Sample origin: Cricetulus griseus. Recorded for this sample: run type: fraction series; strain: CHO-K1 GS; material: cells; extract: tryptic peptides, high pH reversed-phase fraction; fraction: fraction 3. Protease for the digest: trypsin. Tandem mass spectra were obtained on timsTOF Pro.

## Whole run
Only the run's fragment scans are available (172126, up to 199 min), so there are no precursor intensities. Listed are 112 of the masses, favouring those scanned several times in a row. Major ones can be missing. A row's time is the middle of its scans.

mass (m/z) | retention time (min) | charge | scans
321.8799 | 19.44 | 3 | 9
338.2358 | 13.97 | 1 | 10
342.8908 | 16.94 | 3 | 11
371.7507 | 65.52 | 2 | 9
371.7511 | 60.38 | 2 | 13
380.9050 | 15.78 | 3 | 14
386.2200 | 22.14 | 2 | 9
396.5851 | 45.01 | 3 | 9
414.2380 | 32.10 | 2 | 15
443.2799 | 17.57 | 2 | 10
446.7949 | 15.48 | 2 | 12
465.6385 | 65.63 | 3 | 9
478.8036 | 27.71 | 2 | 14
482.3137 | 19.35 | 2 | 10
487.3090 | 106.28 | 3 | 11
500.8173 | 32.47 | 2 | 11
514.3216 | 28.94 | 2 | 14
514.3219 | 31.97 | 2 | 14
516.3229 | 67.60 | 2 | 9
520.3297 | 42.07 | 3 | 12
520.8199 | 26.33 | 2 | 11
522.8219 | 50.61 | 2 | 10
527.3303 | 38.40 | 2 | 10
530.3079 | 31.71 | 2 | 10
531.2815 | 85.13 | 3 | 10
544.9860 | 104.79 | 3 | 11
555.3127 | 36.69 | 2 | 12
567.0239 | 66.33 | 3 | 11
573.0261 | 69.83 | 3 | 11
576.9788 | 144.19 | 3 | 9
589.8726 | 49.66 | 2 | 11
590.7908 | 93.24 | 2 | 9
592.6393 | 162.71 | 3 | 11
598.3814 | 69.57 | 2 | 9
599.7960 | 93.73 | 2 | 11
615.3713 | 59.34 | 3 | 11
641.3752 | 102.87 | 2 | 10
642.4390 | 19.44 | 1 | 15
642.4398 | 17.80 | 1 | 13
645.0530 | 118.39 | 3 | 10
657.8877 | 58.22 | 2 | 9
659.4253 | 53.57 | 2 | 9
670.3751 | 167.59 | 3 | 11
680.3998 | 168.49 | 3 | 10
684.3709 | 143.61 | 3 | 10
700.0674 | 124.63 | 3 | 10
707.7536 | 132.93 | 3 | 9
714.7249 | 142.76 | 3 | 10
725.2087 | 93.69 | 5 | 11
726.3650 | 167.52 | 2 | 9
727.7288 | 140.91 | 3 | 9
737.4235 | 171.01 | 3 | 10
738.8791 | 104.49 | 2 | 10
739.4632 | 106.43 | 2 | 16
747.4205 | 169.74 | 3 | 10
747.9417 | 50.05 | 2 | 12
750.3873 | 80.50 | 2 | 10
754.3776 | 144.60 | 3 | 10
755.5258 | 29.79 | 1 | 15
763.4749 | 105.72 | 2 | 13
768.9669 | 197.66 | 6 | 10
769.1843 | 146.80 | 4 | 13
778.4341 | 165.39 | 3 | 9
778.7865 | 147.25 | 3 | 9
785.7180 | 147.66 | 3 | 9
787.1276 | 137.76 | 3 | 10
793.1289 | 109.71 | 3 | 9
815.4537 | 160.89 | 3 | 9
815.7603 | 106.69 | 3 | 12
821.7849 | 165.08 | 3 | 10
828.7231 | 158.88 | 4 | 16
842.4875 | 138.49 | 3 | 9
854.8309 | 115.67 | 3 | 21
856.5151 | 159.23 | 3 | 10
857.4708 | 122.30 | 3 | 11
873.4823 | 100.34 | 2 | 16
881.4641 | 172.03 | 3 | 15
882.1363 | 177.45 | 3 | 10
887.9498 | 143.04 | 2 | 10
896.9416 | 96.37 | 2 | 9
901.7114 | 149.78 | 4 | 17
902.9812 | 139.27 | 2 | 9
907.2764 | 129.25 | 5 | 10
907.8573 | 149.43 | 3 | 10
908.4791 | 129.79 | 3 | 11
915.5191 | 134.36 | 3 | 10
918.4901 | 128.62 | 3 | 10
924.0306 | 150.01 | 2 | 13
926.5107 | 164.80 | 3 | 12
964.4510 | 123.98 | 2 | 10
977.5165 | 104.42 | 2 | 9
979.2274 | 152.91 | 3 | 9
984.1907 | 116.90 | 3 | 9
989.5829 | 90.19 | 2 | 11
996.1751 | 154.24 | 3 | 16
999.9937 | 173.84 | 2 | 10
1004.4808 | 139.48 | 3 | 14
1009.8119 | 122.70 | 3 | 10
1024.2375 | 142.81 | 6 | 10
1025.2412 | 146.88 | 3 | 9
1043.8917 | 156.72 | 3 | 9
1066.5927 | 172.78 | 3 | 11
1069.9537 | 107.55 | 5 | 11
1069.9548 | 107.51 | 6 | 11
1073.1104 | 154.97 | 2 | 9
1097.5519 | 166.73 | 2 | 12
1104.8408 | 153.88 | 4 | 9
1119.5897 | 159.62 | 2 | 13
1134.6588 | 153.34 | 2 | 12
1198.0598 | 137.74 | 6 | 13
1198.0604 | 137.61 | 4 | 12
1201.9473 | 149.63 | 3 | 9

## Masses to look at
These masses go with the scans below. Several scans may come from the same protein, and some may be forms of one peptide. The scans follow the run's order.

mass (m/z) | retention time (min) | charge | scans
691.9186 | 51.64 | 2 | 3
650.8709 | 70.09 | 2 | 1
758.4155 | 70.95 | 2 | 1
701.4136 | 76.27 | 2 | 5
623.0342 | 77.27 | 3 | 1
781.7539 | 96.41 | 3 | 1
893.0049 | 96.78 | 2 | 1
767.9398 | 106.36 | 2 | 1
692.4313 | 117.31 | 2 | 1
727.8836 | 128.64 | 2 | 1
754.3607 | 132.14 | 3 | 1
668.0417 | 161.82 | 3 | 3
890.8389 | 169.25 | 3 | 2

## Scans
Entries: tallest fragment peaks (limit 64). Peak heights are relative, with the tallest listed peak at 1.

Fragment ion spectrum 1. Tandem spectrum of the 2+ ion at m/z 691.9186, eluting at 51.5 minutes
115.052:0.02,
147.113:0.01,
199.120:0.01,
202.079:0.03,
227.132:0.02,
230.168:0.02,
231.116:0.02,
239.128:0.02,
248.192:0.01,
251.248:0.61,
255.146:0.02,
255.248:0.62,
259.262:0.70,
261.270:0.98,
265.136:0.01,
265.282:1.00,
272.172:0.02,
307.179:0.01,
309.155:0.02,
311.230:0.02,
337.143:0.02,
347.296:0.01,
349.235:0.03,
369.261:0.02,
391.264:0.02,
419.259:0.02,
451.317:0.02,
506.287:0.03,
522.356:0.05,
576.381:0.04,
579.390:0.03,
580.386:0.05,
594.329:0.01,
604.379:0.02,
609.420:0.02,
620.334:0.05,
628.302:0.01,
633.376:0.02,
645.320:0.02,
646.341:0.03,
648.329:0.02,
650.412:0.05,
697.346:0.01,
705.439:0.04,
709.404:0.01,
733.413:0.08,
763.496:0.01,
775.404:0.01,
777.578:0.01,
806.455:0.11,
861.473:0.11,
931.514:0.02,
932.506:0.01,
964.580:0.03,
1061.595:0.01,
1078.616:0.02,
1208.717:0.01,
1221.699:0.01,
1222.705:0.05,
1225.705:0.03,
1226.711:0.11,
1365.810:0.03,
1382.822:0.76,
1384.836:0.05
Assignment: [TMTpro]-NSNIQAK[TMTpro]
Confidence: 0.90
Source protein: SHC SH2 domain-binding protein 1 (Shcbp1, G3I3N1)
Marked peaks:
1382.822 → precursor
861.473 → b_5
733.413 → b_4
620.334 → b_3
650.412 → y_3
522.356 → y_2
964.580 → y_6
506.287 → b_2
451.317 → y_1
419.259 → b_1
391.264 → a_1
932.506 → b_6
763.496 → y_4

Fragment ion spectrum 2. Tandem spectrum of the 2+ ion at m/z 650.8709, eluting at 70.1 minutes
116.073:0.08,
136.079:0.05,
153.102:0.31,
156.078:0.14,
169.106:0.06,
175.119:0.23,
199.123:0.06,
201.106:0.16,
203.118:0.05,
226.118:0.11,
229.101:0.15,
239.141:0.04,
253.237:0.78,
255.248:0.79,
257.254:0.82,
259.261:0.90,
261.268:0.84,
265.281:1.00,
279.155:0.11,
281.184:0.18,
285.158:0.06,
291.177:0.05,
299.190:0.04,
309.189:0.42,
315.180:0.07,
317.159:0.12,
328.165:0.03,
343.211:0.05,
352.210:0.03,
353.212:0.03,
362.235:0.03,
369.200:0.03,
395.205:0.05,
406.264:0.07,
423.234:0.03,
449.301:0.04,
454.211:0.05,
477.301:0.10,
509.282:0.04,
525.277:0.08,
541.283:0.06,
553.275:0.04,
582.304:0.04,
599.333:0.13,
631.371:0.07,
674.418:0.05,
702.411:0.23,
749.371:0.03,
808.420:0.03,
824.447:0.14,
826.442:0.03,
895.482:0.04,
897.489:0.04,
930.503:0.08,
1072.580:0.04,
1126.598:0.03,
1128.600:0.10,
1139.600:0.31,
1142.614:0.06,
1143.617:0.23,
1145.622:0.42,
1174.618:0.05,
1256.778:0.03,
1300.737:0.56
Assignment: [TMTpro]-TAPGAPMVPR
Confidence: 0.90
Source protein: Spliceosome associated factor 3, U4/U6 recycling protein (LOC100762447, A0A9J7FYV1)
Marked peaks:
1300.737 → precursor
175.119 → y_1
702.411 → b_5
824.447 → y_8
599.333 → y_5
477.301 → b_2
930.503 → b_7
631.371 → b_4
406.264 → b_1
674.418 → a_5
449.301 → a_2
582.304 → y_5-NH3
895.482 → y_9

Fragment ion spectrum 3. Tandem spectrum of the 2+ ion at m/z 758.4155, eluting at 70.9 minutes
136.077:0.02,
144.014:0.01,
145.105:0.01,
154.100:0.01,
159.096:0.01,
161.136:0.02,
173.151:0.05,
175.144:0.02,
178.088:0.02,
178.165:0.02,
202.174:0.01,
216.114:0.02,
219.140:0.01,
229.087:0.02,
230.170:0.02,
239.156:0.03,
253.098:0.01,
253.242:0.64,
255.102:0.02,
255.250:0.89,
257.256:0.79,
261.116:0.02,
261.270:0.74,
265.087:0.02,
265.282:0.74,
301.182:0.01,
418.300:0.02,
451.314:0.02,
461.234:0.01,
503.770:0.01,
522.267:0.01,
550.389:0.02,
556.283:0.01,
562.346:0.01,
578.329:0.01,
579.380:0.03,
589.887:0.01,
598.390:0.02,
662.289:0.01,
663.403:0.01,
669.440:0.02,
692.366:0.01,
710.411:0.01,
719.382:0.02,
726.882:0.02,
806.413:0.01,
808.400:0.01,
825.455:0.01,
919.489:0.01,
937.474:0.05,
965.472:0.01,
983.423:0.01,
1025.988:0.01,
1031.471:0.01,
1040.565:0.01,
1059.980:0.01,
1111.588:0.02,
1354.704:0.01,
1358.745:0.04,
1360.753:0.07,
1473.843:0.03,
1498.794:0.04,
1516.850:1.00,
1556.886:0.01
Assignment: [TMTpro]-LC[Carbamidomethyl]NNMQK[TMTpro]
Confidence: 0.65
Source protein: Spliceosome associated factor 3, U4/U6 recycling protein (LOC100762447, A0A9J7FYV1), if the peptide is right
Marked peaks:
937.474 → b_5
579.380 → y_2
418.300 → b_1
451.314 → y_1
578.329 → b_2
806.413 → b_4
562.346 → y_2-NH3
710.411 → y_3
692.366 → b_3
461.234 → y_5-NH3^2

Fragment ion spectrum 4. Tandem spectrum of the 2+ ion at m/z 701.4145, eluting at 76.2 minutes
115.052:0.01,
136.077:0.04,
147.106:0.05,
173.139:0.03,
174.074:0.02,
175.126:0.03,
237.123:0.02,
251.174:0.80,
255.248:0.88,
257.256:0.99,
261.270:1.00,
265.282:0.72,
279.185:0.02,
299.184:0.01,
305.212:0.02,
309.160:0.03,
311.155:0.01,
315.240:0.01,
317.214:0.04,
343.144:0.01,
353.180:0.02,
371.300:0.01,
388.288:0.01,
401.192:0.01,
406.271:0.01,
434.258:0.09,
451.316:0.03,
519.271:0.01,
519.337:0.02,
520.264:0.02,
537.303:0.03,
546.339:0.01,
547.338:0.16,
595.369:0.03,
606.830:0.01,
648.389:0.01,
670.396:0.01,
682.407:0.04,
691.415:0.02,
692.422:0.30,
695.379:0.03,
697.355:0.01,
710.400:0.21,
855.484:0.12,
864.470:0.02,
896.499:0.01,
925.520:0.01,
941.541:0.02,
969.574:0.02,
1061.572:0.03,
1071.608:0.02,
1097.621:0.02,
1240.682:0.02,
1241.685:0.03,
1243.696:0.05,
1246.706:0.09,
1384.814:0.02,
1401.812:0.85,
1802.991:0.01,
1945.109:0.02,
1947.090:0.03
Assignment: [TMTpro]-EIYPGSK[TMTpro]
Confidence: 0.90
Source protein: SHC SH2 domain-binding protein 1 (Shcbp1, G3I3N1)
Marked peaks:
1401.812 → precursor
692.422 → y_4
710.400 → b_3
547.338 → b_2
855.484 → y_5
434.258 → b_1
136.077 → immonium Y
682.407 → a_3
451.316 → y_1
595.369 → y_3
305.212 → cleaved tag
864.470 → b_5

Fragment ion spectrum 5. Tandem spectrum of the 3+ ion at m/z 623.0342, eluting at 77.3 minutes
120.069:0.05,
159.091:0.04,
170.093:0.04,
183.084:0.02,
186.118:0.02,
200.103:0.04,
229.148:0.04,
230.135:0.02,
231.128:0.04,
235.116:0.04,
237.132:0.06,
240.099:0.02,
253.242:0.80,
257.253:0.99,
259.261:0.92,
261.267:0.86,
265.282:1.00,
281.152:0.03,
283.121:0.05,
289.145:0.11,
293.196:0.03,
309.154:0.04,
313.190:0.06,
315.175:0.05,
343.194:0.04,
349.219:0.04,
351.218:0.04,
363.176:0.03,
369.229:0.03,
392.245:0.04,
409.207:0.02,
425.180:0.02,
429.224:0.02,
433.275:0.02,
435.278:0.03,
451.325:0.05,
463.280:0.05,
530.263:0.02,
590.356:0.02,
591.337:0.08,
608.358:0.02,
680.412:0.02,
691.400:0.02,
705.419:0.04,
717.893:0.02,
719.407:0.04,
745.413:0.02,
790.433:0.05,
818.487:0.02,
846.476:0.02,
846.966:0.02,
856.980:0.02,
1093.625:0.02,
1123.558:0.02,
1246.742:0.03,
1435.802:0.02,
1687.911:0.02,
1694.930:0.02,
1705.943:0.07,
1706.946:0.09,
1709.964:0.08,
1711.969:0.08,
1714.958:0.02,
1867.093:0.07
Assignment: [TMTpro]-SAQQALELDRK[TMTpro]
Confidence: 0.90
Source protein: Spliceosome associated factor 3, U4/U6 recycling protein (LOC100762447, A0A9J7FYV1)
Marked peaks:
591.337 → b_3
463.280 → b_2
790.433 → b_5
451.325 → y_1
719.407 → b_4
392.245 → b_1
705.419 → y_3-NH3
691.400 → a_4

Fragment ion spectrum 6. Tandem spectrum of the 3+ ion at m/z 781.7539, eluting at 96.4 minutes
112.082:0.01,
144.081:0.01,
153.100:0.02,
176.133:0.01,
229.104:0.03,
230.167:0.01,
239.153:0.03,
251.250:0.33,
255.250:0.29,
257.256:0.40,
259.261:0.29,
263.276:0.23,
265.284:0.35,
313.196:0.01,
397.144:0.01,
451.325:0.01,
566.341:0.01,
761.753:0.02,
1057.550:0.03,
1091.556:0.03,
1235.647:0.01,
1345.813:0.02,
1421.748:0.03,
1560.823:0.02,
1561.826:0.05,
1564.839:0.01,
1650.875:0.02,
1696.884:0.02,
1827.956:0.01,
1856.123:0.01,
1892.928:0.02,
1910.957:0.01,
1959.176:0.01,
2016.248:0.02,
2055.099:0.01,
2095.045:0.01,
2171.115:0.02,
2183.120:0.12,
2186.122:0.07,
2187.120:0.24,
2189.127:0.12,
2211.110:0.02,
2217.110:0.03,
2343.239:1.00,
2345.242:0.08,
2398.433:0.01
Assignment: [TMTpro]-NVEGRPMFVSPC[Carbamidomethyl]VDK[TMTpro]
Confidence: 0.90
Source protein: Spliceosome associated factor 3, U4/U6 recycling protein (LOC100762447, A0A9J7FYV1)
Marked peaks:
2343.239 → precursor
1091.556 → y_7-NH3
1421.748 → b_10
1696.884 → y_12
1892.928 → b_14
451.325 → y_1
1235.647 → b_8
566.341 → y_2

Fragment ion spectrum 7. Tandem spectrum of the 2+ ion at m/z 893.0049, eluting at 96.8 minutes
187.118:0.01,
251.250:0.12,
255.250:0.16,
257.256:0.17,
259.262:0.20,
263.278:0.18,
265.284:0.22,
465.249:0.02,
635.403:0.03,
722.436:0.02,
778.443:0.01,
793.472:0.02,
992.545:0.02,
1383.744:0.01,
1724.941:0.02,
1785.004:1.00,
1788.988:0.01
Assignment: [TMTpro]-C[Carbamidomethyl]VTIDVASPSK[TMTpro]
Confidence: 0.90
Source protein: Spliceosome associated factor 3, U4/U6 recycling protein (LOC100762447, A0A9J7FYV1)
Marked peaks:
1785.004 → precursor
635.403 → y_3
992.545 → b_6
793.472 → y_5
722.436 → y_4
465.249 → b_1
778.443 → b_4

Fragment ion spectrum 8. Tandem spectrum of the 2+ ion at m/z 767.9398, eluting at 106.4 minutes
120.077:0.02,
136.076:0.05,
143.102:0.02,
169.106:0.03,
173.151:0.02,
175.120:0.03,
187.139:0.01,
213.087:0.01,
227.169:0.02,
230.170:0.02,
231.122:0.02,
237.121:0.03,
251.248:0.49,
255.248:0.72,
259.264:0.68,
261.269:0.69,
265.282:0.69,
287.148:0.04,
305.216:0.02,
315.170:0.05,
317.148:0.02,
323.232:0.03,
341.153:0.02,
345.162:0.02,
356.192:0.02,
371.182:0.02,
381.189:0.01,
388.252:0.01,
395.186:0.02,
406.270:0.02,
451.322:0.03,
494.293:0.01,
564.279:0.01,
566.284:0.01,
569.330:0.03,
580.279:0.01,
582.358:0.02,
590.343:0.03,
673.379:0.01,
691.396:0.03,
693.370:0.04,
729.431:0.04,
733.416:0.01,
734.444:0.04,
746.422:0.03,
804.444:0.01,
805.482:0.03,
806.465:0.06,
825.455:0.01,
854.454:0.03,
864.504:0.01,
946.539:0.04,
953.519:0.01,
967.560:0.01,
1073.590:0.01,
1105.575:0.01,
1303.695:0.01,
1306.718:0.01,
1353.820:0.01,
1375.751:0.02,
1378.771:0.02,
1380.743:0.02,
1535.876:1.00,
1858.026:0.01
Assignment: [TMTpro]-TSAELFMK[TMTpro]
Confidence: 0.90
Source protein: SHC SH2 domain-binding protein 1 (Shcbp1, G3I3N1)
Marked peaks:
806.465 → b_5
729.431 → y_3
693.370 → b_4
451.322 → y_1
406.270 → b_1
305.216 → cleaved tag
582.358 → y_2
953.519 → b_6

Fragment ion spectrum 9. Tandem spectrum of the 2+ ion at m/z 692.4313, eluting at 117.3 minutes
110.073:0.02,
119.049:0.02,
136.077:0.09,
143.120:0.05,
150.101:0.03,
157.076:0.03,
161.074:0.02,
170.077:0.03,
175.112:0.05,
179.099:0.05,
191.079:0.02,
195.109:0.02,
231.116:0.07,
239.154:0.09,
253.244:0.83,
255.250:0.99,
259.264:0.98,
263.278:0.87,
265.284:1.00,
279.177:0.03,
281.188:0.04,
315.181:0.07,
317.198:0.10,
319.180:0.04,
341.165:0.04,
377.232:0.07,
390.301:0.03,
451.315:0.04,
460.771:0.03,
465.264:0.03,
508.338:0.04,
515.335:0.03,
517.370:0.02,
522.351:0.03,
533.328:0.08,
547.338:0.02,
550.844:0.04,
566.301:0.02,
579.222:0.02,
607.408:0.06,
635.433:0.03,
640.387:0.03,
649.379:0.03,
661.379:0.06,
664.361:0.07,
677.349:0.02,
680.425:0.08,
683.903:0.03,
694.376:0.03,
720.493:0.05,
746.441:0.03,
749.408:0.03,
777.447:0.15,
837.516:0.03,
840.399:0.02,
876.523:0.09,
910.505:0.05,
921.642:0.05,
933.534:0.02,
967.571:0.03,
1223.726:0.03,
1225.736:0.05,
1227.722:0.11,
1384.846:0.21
Assignment: [TMTpro]-IDMIVGK[TMTpro]
Confidence: 0.65
Source protein: Profilin (Pfn2, A0A061IKS9), if the peptide is right
Marked peaks:
777.447 → b_4
876.523 → b_5
533.328 → b_2
664.361 → b_3
607.408 → y_3
720.493 → y_4
451.315 → y_1
508.338 → y_2
390.301 → a_1
683.903 → precursor-NH3^2
933.534 → b_6

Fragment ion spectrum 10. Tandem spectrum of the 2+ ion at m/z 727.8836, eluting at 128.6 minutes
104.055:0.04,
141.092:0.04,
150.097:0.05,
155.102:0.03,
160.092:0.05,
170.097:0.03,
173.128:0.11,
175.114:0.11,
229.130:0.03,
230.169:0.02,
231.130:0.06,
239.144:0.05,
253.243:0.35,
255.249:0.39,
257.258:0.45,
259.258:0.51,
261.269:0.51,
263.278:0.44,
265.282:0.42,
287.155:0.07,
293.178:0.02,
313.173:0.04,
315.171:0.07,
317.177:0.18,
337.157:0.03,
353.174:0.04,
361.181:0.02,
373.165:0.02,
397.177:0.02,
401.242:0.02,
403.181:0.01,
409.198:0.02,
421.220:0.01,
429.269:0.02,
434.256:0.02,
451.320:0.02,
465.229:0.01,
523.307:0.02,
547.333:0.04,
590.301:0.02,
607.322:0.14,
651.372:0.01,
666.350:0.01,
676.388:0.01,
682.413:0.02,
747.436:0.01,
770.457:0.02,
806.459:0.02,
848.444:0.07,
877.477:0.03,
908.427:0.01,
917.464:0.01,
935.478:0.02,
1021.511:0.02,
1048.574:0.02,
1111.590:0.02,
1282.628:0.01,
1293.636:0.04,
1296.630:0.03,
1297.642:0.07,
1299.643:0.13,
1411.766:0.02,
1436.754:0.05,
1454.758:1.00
Assignment: [TMTpro]-ELWDSIMTR
Confidence: 0.90
Source protein: Spliceosome associated factor 3, U4/U6 recycling protein (LOC100762447, A0A9J7FYV1)
Marked peaks:
1454.758 → precursor
607.322 → y_5
848.444 → b_4
1021.511 → y_8
434.256 → b_1
935.478 → b_5
590.301 → y_5-NH3
908.427 → y_7
917.464 → b_5-H2O

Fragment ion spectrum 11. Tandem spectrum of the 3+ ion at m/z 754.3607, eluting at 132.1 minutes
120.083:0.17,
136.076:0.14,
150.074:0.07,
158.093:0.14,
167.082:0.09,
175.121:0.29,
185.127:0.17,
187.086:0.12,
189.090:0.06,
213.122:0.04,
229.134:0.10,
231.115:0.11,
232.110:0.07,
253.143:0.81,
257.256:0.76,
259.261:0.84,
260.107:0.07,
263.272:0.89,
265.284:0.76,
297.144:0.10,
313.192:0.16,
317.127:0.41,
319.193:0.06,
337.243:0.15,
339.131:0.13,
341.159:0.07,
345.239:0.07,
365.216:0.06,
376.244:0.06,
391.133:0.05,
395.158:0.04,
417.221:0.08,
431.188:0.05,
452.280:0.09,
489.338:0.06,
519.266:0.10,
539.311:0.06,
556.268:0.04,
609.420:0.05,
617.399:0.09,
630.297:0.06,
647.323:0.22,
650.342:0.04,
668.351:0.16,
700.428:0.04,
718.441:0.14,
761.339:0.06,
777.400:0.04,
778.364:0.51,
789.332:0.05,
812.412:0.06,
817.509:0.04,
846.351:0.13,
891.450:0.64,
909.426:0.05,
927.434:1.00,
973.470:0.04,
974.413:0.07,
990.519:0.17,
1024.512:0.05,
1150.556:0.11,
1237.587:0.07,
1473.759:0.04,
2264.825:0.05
Assignment: [TMTpro]-FSESGDPSC[Carbamidomethyl]VIMQSWAR
Confidence: 0.99
Source protein: Spliceosome associated factor 3, U4/U6 recycling protein (LOC100762447, A0A9J7FYV1)
Marked peaks:
927.434 → b_6
891.450 → y_7
778.364 → y_6
175.121 → y_1
647.323 → y_5
990.519 → y_8
120.083 → immonium F
668.351 → b_3
158.093 → y_1-NH3
1150.556 → y_9
519.266 → y_4
229.134 → y_2-NH3
452.280 → b_1
1237.587 → y_10
812.412 → b_5
539.311 → b_2
761.339 → y_6-NH3
630.297 → y_5-NH3
909.426 → b_6-H2O
650.342 → b_3-H2O

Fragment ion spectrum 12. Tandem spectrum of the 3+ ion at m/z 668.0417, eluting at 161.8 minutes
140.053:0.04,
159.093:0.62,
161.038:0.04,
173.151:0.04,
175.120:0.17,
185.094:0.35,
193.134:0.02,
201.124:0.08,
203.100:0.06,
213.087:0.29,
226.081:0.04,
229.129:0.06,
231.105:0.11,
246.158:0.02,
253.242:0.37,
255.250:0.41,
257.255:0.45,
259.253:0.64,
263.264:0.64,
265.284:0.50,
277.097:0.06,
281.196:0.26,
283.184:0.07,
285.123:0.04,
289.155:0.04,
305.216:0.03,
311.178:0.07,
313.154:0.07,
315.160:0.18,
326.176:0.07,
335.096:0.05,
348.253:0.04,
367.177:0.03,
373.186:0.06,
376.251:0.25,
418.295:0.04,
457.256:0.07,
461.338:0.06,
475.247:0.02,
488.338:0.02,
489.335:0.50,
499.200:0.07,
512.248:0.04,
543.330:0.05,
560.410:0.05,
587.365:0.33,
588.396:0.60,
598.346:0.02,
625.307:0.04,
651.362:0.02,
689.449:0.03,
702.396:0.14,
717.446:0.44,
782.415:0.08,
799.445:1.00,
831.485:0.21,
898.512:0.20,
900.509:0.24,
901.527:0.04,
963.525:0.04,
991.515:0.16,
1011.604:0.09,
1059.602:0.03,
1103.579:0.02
Assignment: [TMTpro]-ALVENC[Carbamidomethyl]LVPDLWIR
Confidence: 0.99
Source protein: Spliceosome associated factor 3, U4/U6 recycling protein (LOC100762447, A0A9J7FYV1)
Marked peaks:
799.445 → y_6
159.093 → immonium W
588.396 → b_3
489.335 → b_2
717.446 → b_4
587.365 → y_4
213.087 → internal PD
376.251 → b_1
831.485 → b_5
898.512 → y_7
175.120 → y_1
991.515 → b_6
702.396 → y_5
1011.604 → y_8
782.415 → y_6-NH3
457.256 → y_3-NH3
229.129 → y_3-NH3^2
461.338 → a_2
560.410 → a_3
348.253 → a_1
963.525 → a_6
512.248 → internal PDLW
689.449 → a_4
305.216 → cleaved tag

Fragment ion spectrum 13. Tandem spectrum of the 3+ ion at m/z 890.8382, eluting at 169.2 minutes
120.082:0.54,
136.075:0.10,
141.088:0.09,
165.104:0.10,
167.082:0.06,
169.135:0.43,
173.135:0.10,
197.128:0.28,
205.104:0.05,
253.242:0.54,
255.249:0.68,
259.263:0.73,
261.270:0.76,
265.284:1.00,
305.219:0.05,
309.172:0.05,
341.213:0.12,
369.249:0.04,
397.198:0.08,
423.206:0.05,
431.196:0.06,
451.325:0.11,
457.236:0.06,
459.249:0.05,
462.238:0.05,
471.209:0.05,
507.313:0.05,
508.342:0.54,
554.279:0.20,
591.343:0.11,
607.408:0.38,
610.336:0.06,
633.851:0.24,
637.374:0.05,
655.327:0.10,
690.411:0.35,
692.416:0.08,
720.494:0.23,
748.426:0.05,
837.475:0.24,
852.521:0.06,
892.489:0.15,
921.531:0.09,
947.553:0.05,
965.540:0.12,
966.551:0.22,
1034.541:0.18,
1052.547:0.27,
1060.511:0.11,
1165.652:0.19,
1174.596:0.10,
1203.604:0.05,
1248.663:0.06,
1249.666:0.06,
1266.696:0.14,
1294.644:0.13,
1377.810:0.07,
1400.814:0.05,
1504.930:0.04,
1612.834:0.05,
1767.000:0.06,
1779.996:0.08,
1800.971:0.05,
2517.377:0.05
Assignment: [TMTpro]-TAGGVFQSITPVEIDMIVGK[TMTpro]
Confidence: 0.99
Source protein: Profilin (Pfn2, A0A061IKS9)
Marked peaks:
120.082 → immonium F
508.342 → y_2
607.408 → y_3
690.411 → b_5
837.475 → b_6
720.494 → y_4
966.551 → y_6
554.279 → internal PVEID
1165.652 → b_9
1266.696 → b_10
965.540 → b_7
591.343 → b_4
451.325 → y_1
1249.666 → b_10-NH3
462.238 → internal VFQS

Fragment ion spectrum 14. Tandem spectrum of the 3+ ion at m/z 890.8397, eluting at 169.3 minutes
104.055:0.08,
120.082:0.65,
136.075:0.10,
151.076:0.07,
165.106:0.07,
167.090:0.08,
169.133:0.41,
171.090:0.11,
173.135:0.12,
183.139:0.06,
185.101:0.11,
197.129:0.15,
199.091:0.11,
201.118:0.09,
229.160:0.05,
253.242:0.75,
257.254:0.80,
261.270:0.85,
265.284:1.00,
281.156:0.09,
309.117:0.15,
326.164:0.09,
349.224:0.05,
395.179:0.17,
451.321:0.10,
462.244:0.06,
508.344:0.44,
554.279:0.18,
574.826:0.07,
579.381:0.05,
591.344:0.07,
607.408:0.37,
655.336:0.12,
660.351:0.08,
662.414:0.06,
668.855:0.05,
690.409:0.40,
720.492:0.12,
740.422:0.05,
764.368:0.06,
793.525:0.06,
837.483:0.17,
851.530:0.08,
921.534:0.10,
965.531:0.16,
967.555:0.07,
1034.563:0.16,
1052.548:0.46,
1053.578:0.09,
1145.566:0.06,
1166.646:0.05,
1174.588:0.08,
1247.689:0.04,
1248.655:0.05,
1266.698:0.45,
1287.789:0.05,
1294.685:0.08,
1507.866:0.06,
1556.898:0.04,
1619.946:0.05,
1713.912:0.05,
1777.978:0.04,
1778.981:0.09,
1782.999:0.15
Same precursor as scan 13 and at about the same time. Shared peaks include scan 13's b_5, b_6, b_7, b_10, y_1, y_2, y_3 and y_4.
Assignment: [TMTpro]-TAGGVFQSITPVEIDMIVGK[TMTpro]
Confidence: 0.99
Source protein: Profilin (Pfn2, A0A061IKS9)
Marked peaks:
120.082 → immonium F
1266.698 → b_10
508.344 → y_2
690.409 → b_5
607.408 → y_3
554.279 → internal PVEID
837.483 → b_6
965.531 → b_7
1034.563 → b_8-H2O
720.492 → y_4
451.321 → y_1
851.530 → y_5
104.055 → immonium M
591.344 → b_4
662.414 → a_5

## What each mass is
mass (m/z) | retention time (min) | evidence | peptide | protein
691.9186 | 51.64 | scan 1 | [TMTpro]-NSNIQAK[TMTpro] | Shcbp1
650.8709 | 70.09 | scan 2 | [TMTpro]-TAPGAPMVPR | Spliceosome associated factor 3, U4/U6 recycling protein (A0A9J7FYV1)
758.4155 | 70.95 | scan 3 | [TMTpro]-LC[Carbamidomethyl]NNMQK[TMTpro] (uncertain) | Spliceosome associated factor 3, U4/U6 recycling protein (A0A9J7FYV1), if the peptide is right
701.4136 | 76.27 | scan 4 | [TMTpro]-EIYPGSK[TMTpro] | Shcbp1
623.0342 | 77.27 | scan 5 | [TMTpro]-SAQQALELDRK[TMTpro] | Spliceosome associated factor 3, U4/U6 recycling protein (A0A9J7FYV1)
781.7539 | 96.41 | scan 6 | [TMTpro]-NVEGRPMFVSPC[Carbamidomethyl]VDK[TMTpro] | Spliceosome associated factor 3, U4/U6 recycling protein (A0A9J7FYV1)
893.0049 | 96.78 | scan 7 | [TMTpro]-C[Carbamidomethyl]VTIDVASPSK[TMTpro] | Spliceosome associated factor 3, U4/U6 recycling protein (A0A9J7FYV1)
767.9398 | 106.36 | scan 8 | [TMTpro]-TSAELFMK[TMTpro] | Shcbp1
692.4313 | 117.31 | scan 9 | [TMTpro]-IDMIVGK[TMTpro] (uncertain) | Pfn2, if the peptide is right
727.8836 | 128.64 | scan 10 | [TMTpro]-ELWDSIMTR | Spliceosome associated factor 3, U4/U6 recycling protein (A0A9J7FYV1)
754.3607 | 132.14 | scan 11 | [TMTpro]-FSESGDPSC[Carbamidomethyl]VIMQSWAR | Spliceosome associated factor 3, U4/U6 recycling protein (A0A9J7FYV1)
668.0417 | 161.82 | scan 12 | [TMTpro]-ALVENC[Carbamidomethyl]LVPDLWIR | Spliceosome associated factor 3, U4/U6 recycling protein (A0A9J7FYV1)
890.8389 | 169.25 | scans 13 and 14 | [TMTpro]-TAGGVFQSITPVEIDMIVGK[TMTpro] | Pfn2

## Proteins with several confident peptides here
- Scans 1, 4 and 8: 3 peptides of SHC SH2 domain-binding protein 1 (Shcbp1, G3I3N1). These scans cover residues 316-322, 473-480 and 493-499 of its 668 residues.
- Scans 2, 5, 6, 7, 10, 11 and 12: 7 peptides of Spliceosome associated factor 3, U4/U6 recycling protein (LOC100762447, A0A9J7FYV1). These scans cover residues 355-368, 483-499, 513-521, 688-698, 776-801 and 909-918 of its 980 residues. Scan 3 may belong here too.